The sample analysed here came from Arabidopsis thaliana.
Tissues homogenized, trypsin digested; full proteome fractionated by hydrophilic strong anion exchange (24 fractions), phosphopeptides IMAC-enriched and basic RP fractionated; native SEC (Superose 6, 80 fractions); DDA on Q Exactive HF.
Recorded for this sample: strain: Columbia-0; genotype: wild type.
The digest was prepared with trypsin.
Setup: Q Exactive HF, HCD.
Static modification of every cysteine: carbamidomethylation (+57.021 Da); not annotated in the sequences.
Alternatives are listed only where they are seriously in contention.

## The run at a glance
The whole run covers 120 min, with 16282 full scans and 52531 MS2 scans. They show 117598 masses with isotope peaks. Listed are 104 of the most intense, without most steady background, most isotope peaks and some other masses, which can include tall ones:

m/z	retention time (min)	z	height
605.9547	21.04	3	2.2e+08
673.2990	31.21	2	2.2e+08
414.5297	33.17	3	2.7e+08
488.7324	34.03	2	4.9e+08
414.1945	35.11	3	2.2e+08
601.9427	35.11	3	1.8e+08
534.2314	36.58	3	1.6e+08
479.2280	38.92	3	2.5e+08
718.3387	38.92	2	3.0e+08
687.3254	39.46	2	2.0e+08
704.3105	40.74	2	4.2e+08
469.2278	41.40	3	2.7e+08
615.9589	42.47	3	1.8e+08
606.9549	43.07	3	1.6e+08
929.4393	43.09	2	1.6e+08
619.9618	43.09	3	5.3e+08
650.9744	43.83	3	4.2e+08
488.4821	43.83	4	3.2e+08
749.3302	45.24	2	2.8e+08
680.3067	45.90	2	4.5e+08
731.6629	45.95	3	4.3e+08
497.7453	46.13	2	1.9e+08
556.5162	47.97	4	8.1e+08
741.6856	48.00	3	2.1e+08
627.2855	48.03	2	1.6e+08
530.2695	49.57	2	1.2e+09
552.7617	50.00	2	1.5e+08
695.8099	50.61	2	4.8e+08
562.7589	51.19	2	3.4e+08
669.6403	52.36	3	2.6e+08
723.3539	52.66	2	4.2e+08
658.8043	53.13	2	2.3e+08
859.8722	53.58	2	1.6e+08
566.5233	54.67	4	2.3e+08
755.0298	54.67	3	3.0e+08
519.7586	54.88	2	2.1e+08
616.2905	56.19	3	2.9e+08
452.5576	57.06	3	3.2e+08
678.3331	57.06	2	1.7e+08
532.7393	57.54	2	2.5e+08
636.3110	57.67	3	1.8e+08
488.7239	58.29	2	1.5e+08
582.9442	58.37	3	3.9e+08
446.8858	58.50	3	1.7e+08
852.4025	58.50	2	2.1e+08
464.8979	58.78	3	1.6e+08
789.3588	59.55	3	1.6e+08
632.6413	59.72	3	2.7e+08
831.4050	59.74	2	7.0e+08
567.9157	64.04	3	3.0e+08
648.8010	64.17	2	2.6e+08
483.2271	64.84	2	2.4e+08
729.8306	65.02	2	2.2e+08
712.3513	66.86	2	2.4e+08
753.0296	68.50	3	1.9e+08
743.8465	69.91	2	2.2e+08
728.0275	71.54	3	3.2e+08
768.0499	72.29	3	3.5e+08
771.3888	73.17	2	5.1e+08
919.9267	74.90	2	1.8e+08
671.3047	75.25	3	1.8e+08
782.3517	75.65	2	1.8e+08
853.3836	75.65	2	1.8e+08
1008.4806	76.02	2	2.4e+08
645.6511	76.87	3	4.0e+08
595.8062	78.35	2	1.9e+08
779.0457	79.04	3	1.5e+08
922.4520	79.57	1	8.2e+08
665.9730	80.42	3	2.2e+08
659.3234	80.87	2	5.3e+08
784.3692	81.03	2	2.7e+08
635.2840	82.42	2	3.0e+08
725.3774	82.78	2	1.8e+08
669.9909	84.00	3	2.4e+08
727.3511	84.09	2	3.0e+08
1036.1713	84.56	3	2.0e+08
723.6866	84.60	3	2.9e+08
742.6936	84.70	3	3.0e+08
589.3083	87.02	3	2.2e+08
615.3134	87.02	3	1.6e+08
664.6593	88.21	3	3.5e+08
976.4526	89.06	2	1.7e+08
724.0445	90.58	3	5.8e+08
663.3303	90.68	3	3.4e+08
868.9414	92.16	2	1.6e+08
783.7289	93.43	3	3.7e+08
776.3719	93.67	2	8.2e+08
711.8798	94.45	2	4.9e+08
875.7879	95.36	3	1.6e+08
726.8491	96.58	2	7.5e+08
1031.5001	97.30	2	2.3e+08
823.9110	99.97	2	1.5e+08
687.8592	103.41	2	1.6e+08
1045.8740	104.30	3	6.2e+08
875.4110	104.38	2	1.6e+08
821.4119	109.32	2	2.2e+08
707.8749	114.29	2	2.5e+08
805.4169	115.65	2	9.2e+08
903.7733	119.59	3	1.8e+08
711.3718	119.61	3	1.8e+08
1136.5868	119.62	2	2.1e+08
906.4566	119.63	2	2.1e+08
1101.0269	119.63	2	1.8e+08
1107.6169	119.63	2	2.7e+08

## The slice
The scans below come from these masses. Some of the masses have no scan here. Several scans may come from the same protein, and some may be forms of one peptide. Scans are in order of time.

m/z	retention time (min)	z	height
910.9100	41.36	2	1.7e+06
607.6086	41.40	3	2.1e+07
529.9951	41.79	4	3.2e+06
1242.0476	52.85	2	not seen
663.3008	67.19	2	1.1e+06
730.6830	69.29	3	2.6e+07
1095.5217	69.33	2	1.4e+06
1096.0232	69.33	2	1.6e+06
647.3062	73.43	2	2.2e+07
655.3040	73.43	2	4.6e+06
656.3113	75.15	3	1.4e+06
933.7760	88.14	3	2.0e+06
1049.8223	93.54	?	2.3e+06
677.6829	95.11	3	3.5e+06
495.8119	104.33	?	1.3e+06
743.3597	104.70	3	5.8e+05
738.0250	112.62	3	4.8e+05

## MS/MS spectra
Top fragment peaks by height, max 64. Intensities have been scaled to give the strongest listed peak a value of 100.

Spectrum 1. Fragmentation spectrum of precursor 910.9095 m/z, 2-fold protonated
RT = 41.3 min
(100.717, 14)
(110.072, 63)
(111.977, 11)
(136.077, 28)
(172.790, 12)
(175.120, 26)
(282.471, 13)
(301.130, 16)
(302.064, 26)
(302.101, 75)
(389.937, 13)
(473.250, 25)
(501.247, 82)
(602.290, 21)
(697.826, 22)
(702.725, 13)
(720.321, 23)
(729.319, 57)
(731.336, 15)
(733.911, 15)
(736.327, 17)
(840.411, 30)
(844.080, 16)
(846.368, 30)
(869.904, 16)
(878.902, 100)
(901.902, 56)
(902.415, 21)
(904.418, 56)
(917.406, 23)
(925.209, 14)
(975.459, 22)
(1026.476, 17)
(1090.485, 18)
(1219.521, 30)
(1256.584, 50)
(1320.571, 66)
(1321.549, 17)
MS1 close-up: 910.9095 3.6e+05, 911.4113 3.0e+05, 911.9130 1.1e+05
Sequences that fit:
1. SLYHTEDAPQEM(+15.99)VER, probability 0.99
Matched peaks: {"y1": 175.12, "y7": 904.42, "y8": 975.46, "y9": 1090.49, "y10": 1219.52, "y11": 1320.57, "y12++": 729.32, "b4": 501.25, "b5": 602.29, "b6": 731.34, "b7": 846.37, "b8": 917.41, "y11-CH4SO": 1256.58, "y12-H2O++": 720.32, "a4": 473.25, "prec-H2O++": 901.90, "int(YH)": 301.13, "imm. H": 110.07, "imm. Y": 136.08}

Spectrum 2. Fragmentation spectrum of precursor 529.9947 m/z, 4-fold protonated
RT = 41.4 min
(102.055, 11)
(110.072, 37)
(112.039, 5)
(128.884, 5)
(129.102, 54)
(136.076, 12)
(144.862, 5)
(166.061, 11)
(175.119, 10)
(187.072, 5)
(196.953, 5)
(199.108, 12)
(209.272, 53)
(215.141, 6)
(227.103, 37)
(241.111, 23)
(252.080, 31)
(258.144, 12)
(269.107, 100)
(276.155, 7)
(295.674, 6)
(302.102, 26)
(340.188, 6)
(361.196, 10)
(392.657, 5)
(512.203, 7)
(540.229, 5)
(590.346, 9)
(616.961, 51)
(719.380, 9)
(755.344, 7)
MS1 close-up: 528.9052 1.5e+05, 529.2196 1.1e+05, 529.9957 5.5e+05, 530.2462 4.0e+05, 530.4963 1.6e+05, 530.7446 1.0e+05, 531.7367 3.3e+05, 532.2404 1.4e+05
Sequences that fit:
1. MHPEISKSEDDEETKWR, probability 0.90
Matched peaks: {"y1": 175.12, "y2": 361.20, "y4": 590.35, "y4++": 295.67, "y5": 719.38, "y12++": 755.34, "y15+++": 616.96, "b2": 269.11, "a2": 241.11, "int(PE-CO)": 199.11, "int(PE)": 227.10, "int(PEI)": 340.19, "imm. E": 102.06, "imm. H": 110.07}

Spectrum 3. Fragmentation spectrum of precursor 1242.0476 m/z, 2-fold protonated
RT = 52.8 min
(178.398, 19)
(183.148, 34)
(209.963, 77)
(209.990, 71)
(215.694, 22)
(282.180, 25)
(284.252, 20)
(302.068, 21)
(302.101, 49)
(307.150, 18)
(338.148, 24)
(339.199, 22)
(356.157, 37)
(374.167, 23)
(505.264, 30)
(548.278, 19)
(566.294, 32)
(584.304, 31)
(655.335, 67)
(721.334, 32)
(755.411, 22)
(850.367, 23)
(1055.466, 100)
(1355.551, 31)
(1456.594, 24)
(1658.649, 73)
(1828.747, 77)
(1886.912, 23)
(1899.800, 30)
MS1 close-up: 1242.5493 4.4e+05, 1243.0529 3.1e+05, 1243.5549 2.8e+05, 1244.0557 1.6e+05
Sequences that fit:
1. ASGSAPIAGLSDTSSDSEESETEQK, probability 0.90
Matched peaks: {"y4": 505.26, "y6": 721.33, "y7": 850.37, "y12": 1355.55, "y13": 1456.59, "y15": 1658.65, "y17": 1828.75, "y18": 1899.80, "y20++": 1055.47, "b5": 374.17, "b7": 584.30, "b8": 655.34, "b5-H2O": 356.16, "b7-H2O": 566.29, "int(API)": 282.18, "int(PIAG)": 339.20}

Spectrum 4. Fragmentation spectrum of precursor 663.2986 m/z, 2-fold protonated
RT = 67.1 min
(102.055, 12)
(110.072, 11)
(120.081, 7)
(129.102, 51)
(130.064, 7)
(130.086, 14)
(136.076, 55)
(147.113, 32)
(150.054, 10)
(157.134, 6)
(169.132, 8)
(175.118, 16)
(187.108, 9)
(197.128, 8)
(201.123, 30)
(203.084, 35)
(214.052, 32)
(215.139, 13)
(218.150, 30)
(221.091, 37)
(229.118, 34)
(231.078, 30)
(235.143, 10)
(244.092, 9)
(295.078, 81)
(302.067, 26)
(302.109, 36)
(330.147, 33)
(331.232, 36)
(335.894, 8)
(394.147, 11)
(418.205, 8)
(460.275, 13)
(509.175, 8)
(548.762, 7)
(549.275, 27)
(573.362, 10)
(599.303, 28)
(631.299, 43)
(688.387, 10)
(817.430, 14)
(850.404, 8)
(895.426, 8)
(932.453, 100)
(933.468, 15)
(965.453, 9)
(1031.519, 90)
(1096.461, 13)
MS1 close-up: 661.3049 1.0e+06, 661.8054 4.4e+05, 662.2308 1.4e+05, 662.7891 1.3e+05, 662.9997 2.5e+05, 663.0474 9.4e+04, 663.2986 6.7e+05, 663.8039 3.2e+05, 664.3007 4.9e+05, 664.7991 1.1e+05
Sequences that fit:
1. M(+15.99)M(+15.99)VDEDLELAK, probability 0.99
Matched peaks: {"y1": 147.11, "y2": 218.15, "y3": 331.23, "y4": 460.28, "y5": 573.36, "y6": 688.39, "y7": 817.43, "y8": 932.45, "y9": 1031.52, "b2": 295.08, "b3": 394.15, "b4": 509.18, "y1-H2O": 129.10, "y1-NH3": 130.09, "y2-NH3": 201.12, "b2-CH4SO": 231.08, "b3-CH4SO": 330.15, "prec-CH4SO++": 631.30, "int(DL)": 229.12, "imm. E": 102.06}

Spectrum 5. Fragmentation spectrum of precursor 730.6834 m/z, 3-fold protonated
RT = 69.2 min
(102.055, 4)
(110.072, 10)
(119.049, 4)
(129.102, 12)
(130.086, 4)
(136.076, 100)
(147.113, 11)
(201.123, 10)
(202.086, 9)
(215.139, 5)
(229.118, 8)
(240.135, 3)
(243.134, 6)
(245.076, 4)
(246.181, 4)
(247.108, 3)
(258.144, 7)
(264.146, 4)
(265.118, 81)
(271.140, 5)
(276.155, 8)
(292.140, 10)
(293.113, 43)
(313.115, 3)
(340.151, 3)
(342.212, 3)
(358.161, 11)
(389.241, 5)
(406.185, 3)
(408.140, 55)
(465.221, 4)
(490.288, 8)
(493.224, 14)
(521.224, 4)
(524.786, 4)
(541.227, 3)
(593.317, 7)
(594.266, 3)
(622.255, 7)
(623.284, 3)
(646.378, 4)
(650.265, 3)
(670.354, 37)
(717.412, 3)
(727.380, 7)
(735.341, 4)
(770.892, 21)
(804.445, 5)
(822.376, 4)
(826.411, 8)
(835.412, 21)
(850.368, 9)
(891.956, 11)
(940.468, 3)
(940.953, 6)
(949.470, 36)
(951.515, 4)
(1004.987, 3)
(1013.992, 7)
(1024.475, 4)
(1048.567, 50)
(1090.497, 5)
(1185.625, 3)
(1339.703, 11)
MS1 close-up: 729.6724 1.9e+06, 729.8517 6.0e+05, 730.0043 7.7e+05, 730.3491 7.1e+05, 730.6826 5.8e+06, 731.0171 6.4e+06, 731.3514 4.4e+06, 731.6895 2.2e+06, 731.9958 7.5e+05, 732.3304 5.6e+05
Sequences that fit:
1. YEDLESNPGHPFSAGVTLEK, probability 0.99
Matched peaks: {"y1": 147.11, "y2": 276.16, "y3": 389.24, "y4": 490.29, "y6": 646.38, "y7": 717.41, "y8": 804.45, "y9": 951.52, "y10": 1048.57, "y10++": 524.79, "y11": 1185.63, "y11++": 593.32, "y13": 1339.70, "y13++": 670.35, "y14++": 727.38, "y15++": 770.89, "y16++": 835.41, "y17++": 891.96, "y18++": 949.47, "y19++": 1013.99, "b2": 293.11, "b3": 408.14, "b4": 521.22, "b5": 650.27, "y1-H2O": 129.10, "y1-NH3": 130.09, "y2-H2O": 258.14, "y16-H2O++": 826.41, "y18-H2O++": 940.47, "y18-NH3++": 940.95, "y19-H2O++": 1004.99, "a2": 265.12, "int(VT)": 201.12, "int(TL)": 215.14, "int(DL)": 229.12, "int(LE)": 243.13, "int(ED)": 245.08, "int(PGH)": 292.14, "int(EDL-H2O)": 340.15, "int(EDL)": 358.16, "int(NPGH)": 406.19, "imm. E": 102.06, "imm. H": 110.07, "imm. Y": 136.08}

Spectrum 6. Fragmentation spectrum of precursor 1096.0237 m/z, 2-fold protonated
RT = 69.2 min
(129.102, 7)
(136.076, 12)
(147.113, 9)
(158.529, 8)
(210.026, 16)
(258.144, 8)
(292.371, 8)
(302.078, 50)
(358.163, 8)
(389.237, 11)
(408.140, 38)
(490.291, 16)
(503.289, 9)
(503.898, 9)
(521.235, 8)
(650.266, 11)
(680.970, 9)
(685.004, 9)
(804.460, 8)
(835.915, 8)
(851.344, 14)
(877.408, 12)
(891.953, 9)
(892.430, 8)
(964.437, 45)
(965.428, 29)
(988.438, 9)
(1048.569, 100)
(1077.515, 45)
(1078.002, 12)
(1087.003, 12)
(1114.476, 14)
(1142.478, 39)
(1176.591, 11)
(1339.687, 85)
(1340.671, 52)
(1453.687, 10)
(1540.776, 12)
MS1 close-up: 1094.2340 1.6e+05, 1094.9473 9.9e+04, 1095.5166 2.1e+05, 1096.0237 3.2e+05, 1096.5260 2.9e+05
Sequences that fit:
1. YEDLESNPGHPFSAGVTLEK selected as M+1, probability 0.90
Matched peaks: {"y1": 147.11, "y3": 389.24, "y4": 490.29, "y10": 1048.57, "y13": 1339.69, "y15": 1540.78, "y17++": 891.95, "b3": 408.14, "b5": 650.27, "b7": 851.34, "b10": 1142.48, "y1-H2O": 129.10, "y2-H2O": 258.14, "a10": 1114.48, "prec-NH3++": 1087.00, "int(EDL)": 358.16, "imm. Y": 136.08}

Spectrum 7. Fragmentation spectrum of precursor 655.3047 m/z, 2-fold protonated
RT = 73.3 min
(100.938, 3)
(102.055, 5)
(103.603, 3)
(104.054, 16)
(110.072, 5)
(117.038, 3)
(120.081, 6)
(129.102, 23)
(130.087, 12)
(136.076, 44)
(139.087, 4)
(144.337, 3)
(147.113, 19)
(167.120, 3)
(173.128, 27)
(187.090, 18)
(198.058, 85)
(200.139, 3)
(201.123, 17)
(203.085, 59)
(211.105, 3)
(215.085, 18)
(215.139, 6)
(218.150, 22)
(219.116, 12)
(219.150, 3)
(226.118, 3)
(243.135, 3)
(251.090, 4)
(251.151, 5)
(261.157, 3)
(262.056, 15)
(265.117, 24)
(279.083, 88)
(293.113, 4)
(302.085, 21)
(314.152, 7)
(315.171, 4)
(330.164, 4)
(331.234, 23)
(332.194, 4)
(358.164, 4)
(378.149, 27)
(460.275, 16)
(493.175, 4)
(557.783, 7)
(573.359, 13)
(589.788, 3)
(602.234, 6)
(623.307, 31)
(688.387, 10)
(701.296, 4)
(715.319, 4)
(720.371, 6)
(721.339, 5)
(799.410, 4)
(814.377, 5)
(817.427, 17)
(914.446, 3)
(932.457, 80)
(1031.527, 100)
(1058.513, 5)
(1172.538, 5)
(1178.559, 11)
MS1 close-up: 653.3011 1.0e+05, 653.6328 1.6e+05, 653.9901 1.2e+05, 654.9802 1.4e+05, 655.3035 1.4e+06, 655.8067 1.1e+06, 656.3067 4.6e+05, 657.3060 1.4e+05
Against scan 4, this peptide measures about 15.99 Da lighter. Recurring here: that scan's y2, y3, y4, y5, y6, y7, y8 and y9. Moved by the same mass: scan 4's b2 to 279.08, b3 to 378.15, b4 to 493.18.
Sequences that fit:
1. MM(+15.99)VDEDLELAK, probability 0.99
Matched peaks: {"y1": 147.11, "y2": 218.15, "y3": 331.23, "y4": 460.28, "y5": 573.36, "y6": 688.39, "y7": 817.43, "y8": 932.46, "y9": 1031.53, "y10": 1178.56, "y10++": 589.79, "b2": 279.08, "b3": 378.15, "b4": 493.18, "y1-H2O": 129.10, "y1-NH3": 130.09, "y2-H2O": 200.14, "y2-NH3": 201.12, "y7-H2O": 799.41, "y8-H2O": 914.45, "y10-CH4SO++": 557.78, "b2-CH4SO": 215.09, "b3-CH4SO": 314.15, "a2": 251.09, "prec-CH4SO++": 623.31, "int(LE-CO)": 215.14, "int(LE)": 243.14, "imm. E": 102.06, "imm. M": 104.05}

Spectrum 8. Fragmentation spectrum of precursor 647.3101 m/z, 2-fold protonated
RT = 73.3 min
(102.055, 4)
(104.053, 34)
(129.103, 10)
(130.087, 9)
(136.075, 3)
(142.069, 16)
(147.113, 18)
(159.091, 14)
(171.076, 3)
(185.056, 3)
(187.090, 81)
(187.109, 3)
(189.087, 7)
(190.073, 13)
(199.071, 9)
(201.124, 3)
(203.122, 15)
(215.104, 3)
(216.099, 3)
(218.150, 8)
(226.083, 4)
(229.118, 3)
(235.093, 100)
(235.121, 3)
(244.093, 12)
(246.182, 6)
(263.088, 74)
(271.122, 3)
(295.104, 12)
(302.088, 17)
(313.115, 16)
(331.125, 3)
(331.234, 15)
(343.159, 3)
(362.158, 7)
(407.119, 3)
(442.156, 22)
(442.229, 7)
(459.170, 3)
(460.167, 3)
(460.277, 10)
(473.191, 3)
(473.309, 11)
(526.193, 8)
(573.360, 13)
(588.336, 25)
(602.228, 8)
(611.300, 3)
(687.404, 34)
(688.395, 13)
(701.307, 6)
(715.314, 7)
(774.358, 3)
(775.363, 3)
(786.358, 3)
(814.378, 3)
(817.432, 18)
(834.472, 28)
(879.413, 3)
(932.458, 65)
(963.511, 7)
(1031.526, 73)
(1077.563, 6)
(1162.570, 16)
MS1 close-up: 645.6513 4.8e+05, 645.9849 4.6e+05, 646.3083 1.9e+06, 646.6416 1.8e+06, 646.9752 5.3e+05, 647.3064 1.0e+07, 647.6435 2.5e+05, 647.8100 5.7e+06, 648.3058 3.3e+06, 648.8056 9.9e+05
Against scan 7, the neutral mass is about 15.99 Da lighter. The peaks in common include scan 7's y2, y3, y4, y5, y6, y7, y8 and y9. Moved by the same mass: scan 7's b2 to 263.09, b3 to 362.16, y10 to 1162.57.
Sequences that fit:
1. MMVDEDLELAK, probability 0.99
Matched peaks: {"y1": 147.11, "y2": 218.15, "y3": 331.23, "y4": 460.28, "y5": 573.36, "y6": 688.40, "y7": 817.43, "y8": 932.46, "y9": 1031.53, "y10": 1162.57, "b2": 263.09, "b3": 362.16, "y1-H2O": 129.10, "y1-NH3": 130.09, "y2-NH3": 201.12, "b4-H2O": 459.17, "a2": 235.09, "int(VD-CO)": 187.11, "int(VD)": 215.10, "int(DL)": 229.12, "int(DEDL)": 473.19, "imm. E": 102.06, "imm. M": 104.05}

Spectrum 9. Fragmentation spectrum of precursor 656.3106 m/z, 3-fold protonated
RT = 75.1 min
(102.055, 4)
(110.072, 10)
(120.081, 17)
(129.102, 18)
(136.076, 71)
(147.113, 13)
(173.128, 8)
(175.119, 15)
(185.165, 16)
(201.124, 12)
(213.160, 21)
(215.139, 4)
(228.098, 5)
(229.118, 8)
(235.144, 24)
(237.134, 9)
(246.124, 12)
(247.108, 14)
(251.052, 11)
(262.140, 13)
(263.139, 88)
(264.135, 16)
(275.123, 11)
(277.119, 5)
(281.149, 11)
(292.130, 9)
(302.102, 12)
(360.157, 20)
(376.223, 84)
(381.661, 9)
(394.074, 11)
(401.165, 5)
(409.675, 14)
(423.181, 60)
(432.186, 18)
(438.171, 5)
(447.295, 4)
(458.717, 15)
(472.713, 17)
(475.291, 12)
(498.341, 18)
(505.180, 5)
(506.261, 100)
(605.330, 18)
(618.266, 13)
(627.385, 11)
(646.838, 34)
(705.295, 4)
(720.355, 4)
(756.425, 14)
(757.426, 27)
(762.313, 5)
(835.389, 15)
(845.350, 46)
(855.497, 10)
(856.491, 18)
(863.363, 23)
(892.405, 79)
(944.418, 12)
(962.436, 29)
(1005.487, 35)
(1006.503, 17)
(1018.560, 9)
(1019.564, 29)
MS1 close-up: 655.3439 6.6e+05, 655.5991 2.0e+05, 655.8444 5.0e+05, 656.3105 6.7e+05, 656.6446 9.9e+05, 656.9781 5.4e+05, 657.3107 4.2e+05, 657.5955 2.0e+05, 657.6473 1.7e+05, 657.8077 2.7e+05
Sequences that fit:
1. HHDDLSGTVLGDDVPFDK, probability 0.99
Matched peaks: {"y1": 147.11, "y2": 262.14, "y4": 506.26, "y5": 605.33, "y6": 720.36, "y7": 835.39, "y8": 892.41, "y9": 1005.49, "b2": 275.12, "b4": 505.18, "b5": 618.27, "b6": 705.30, "b7": 762.31, "b7++": 381.66, "b8": 863.36, "b8++": 432.19, "b9": 962.44, "y1-H2O": 129.10, "b8-H2O": 845.35, "b8-H2O++": 423.18, "b9-H2O": 944.42, "b9-H2O++": 472.71, "int(LS-CO)": 173.13, "int(VL-CO)": 185.17, "int(LS)": 201.12, "int(VL)": 213.16, "int(DL)": 229.12, "int(PFD)": 360.16, "int(LGDD)": 401.17, "imm. H": 110.07, "imm. F": 120.08}
Further peaks fit a co-eluting peptide: QYYVEEPLLR, 2+, precursor 655.34. Ions: y1 175.12, b2 292.13, y4 498.34, y5 627.39, y6 756.43, y7 855.50, y8 1018.56

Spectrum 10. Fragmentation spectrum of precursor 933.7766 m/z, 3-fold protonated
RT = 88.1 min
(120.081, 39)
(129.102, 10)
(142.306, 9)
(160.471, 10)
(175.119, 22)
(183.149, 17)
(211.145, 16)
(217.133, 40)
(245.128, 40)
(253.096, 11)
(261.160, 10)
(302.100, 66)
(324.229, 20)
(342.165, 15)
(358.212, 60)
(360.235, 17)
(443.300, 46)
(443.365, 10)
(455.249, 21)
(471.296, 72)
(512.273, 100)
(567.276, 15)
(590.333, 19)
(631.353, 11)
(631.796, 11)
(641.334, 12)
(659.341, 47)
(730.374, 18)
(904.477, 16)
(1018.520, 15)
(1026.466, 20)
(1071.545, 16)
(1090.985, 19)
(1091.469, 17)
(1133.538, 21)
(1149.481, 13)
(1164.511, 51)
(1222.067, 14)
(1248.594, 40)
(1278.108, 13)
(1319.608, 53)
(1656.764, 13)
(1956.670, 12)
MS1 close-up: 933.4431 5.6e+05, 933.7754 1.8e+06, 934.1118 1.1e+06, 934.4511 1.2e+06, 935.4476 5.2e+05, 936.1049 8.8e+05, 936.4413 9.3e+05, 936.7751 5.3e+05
Sequences that fit:
1. FPLIFEEDSNSSLADDNSNITEGKR selected as M+1, probability 0.99
Matched peaks: {"y1": 175.12, "y3": 360.24, "y5": 590.33, "y8": 904.48, "y9": 1018.52, "y10": 1133.54, "y10++": 567.28, "y11": 1248.59, "y12": 1319.61, "y19++": 1026.47, "y20++": 1090.99, "y21++": 1164.51, "b2": 245.13, "b3": 358.21, "b4": 471.30, "a2": 217.13, "a4": 443.30, "int(PL-CO)": 183.15, "int(PL)": 211.15, "int(IF)": 261.16, "int(ADD)": 302.10, "int(PLI)": 324.23, "imm. F": 120.08}

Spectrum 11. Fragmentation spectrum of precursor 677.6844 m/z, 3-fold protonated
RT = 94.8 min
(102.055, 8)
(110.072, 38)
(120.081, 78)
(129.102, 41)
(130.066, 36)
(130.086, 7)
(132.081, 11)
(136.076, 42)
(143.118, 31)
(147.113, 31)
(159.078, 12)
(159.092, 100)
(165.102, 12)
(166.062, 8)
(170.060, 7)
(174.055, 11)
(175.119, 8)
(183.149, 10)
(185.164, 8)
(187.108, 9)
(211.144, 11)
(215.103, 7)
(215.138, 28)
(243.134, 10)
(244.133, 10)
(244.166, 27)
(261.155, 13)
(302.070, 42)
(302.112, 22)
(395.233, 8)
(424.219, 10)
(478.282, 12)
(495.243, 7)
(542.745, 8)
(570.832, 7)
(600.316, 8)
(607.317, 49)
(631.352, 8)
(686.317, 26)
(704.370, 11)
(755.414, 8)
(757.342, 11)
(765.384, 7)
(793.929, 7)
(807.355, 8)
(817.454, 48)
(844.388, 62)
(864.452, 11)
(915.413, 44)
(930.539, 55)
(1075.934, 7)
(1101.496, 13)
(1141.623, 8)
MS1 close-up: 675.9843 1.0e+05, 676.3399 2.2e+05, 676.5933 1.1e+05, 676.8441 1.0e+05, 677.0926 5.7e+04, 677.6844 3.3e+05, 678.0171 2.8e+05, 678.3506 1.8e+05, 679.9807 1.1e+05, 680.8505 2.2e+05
Sequences that fit:
1. LNIHEPIIWASADFYNK, probability 0.99
Matched peaks: {"y1": 147.11, "y2": 261.16, "y3": 424.22, "y5": 686.32, "y6": 757.34, "y7": 844.39, "y8": 915.41, "y9": 1101.50, "b4": 478.28, "b5": 607.32, "b6": 704.37, "b7": 817.45, "b8": 930.54, "y1-H2O": 129.10, "y1-NH3": 130.09, "y9-NH3++": 542.75, "int(AS)": 159.08, "int(PI-CO)": 183.15, "int(PI)": 211.14, "imm. E": 102.06, "imm. H": 110.07, "imm. F": 120.08, "imm. Y": 136.08, "imm. W": 159.09}

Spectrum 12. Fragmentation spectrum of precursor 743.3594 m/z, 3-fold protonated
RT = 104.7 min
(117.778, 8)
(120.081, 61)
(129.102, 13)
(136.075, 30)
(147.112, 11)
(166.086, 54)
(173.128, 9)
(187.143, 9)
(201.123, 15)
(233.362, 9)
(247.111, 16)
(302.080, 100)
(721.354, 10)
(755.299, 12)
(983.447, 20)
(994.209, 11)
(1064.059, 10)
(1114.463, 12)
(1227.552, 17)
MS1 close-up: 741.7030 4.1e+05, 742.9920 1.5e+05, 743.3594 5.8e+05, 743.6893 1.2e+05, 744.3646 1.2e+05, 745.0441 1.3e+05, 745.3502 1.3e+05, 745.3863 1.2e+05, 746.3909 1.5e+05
Sequences that fit:
1. VM(+15.99)EDVNALILMFDSEDSRK, probability 0.90
Matched peaks: {"y1": 147.11, "y6": 721.35, "y8": 983.45, "y9": 1114.46, "y10": 1227.55, "b2": 247.11, "y1-H2O": 129.10, "imm. F": 120.08}

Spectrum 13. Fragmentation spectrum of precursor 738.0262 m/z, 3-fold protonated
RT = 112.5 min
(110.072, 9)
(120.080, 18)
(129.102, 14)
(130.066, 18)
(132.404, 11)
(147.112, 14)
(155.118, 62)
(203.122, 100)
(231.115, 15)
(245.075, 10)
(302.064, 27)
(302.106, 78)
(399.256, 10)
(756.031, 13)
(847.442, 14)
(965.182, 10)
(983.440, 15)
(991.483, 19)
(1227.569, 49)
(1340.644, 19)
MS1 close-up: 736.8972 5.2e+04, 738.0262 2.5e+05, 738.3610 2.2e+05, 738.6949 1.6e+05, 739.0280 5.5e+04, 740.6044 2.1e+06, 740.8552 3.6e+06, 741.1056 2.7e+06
Against scan 12, the neutral mass is about 16.00 Da lighter. Shared peaks include that scan's y1, y8 and y10. Shifted by that mass: that scan's b2 to 231.12.
Sequences that fit:
1. VMEDVNALILMFDSEDSRK, probability 0.90
Matched peaks: {"y1": 147.11, "y8": 983.44, "y10": 1227.57, "y11": 1340.64, "y17++": 991.48, "b2": 231.12, "y1-H2O": 129.10, "a2": 203.12, "int(ED)": 245.08, "imm. F": 120.08}

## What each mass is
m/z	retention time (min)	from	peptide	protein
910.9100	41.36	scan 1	SLYHTEDAPQEM(+15.99)VER	TIF3E1
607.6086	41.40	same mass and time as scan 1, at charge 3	SLYHTEDAPQEM(+15.99)VER	TIF3E1
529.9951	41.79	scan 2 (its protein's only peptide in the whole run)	MHPEISKSEDDEETKWR	Prostaglandin E synthase 2 (A0A5S9YBA4) (rests on one peptide)
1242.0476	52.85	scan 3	ASGSAPIAGLSDTSSDSEESETEQK	Pleckstrin homology (PH) domain-containing protein (F4JNE2)
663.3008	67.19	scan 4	M(+15.99)M(+15.99)VDEDLELAK	MUR1 (or a close relative)
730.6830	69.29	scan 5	YEDLESNPGHPFSAGVTLEK	Pleckstrin homology (PH) domain-containing protein (F4JNE2)
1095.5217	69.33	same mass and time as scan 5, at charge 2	YEDLESNPGHPFSAGVTLEK	Pleckstrin homology (PH) domain-containing protein (F4JNE2)
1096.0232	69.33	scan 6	YEDLESNPGHPFSAGVTLEK selected as M+1	Pleckstrin homology (PH) domain-containing protein (F4JNE2)
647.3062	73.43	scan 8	MMVDEDLELAK	MUR1 (or a close relative)
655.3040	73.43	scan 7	MM(+15.99)VDEDLELAK	MUR1 (or a close relative)
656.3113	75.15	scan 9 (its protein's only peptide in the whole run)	HHDDLSGTVLGDDVPFDK	TGS1 (rests on one peptide)
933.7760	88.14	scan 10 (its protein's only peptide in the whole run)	FPLIFEEDSNSSLADDNSNITEGKR selected as M+1	T2J13.160 (rests on one peptide)
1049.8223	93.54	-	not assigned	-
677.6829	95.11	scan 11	LNIHEPIIWASADFYNK	Pleckstrin homology (PH) domain-containing protein (F4JNE2)
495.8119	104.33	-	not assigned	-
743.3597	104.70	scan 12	VM(+15.99)EDVNALILMFDSEDSRK	Pleckstrin homology (PH) domain-containing protein (F4JNE2)
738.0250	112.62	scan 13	VMEDVNALILMFDSEDSRK	Pleckstrin homology (PH) domain-containing protein (F4JNE2)

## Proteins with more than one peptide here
- Scans 3, 5, 6, 11, 12 and 13: 4 peptides of Pleckstrin homology (PH) domain-containing protein (DL4605C, F4JNE2). These scans cover residues 156-175, 880-898, 911-935 and 3551-3567 of its 4219 residues.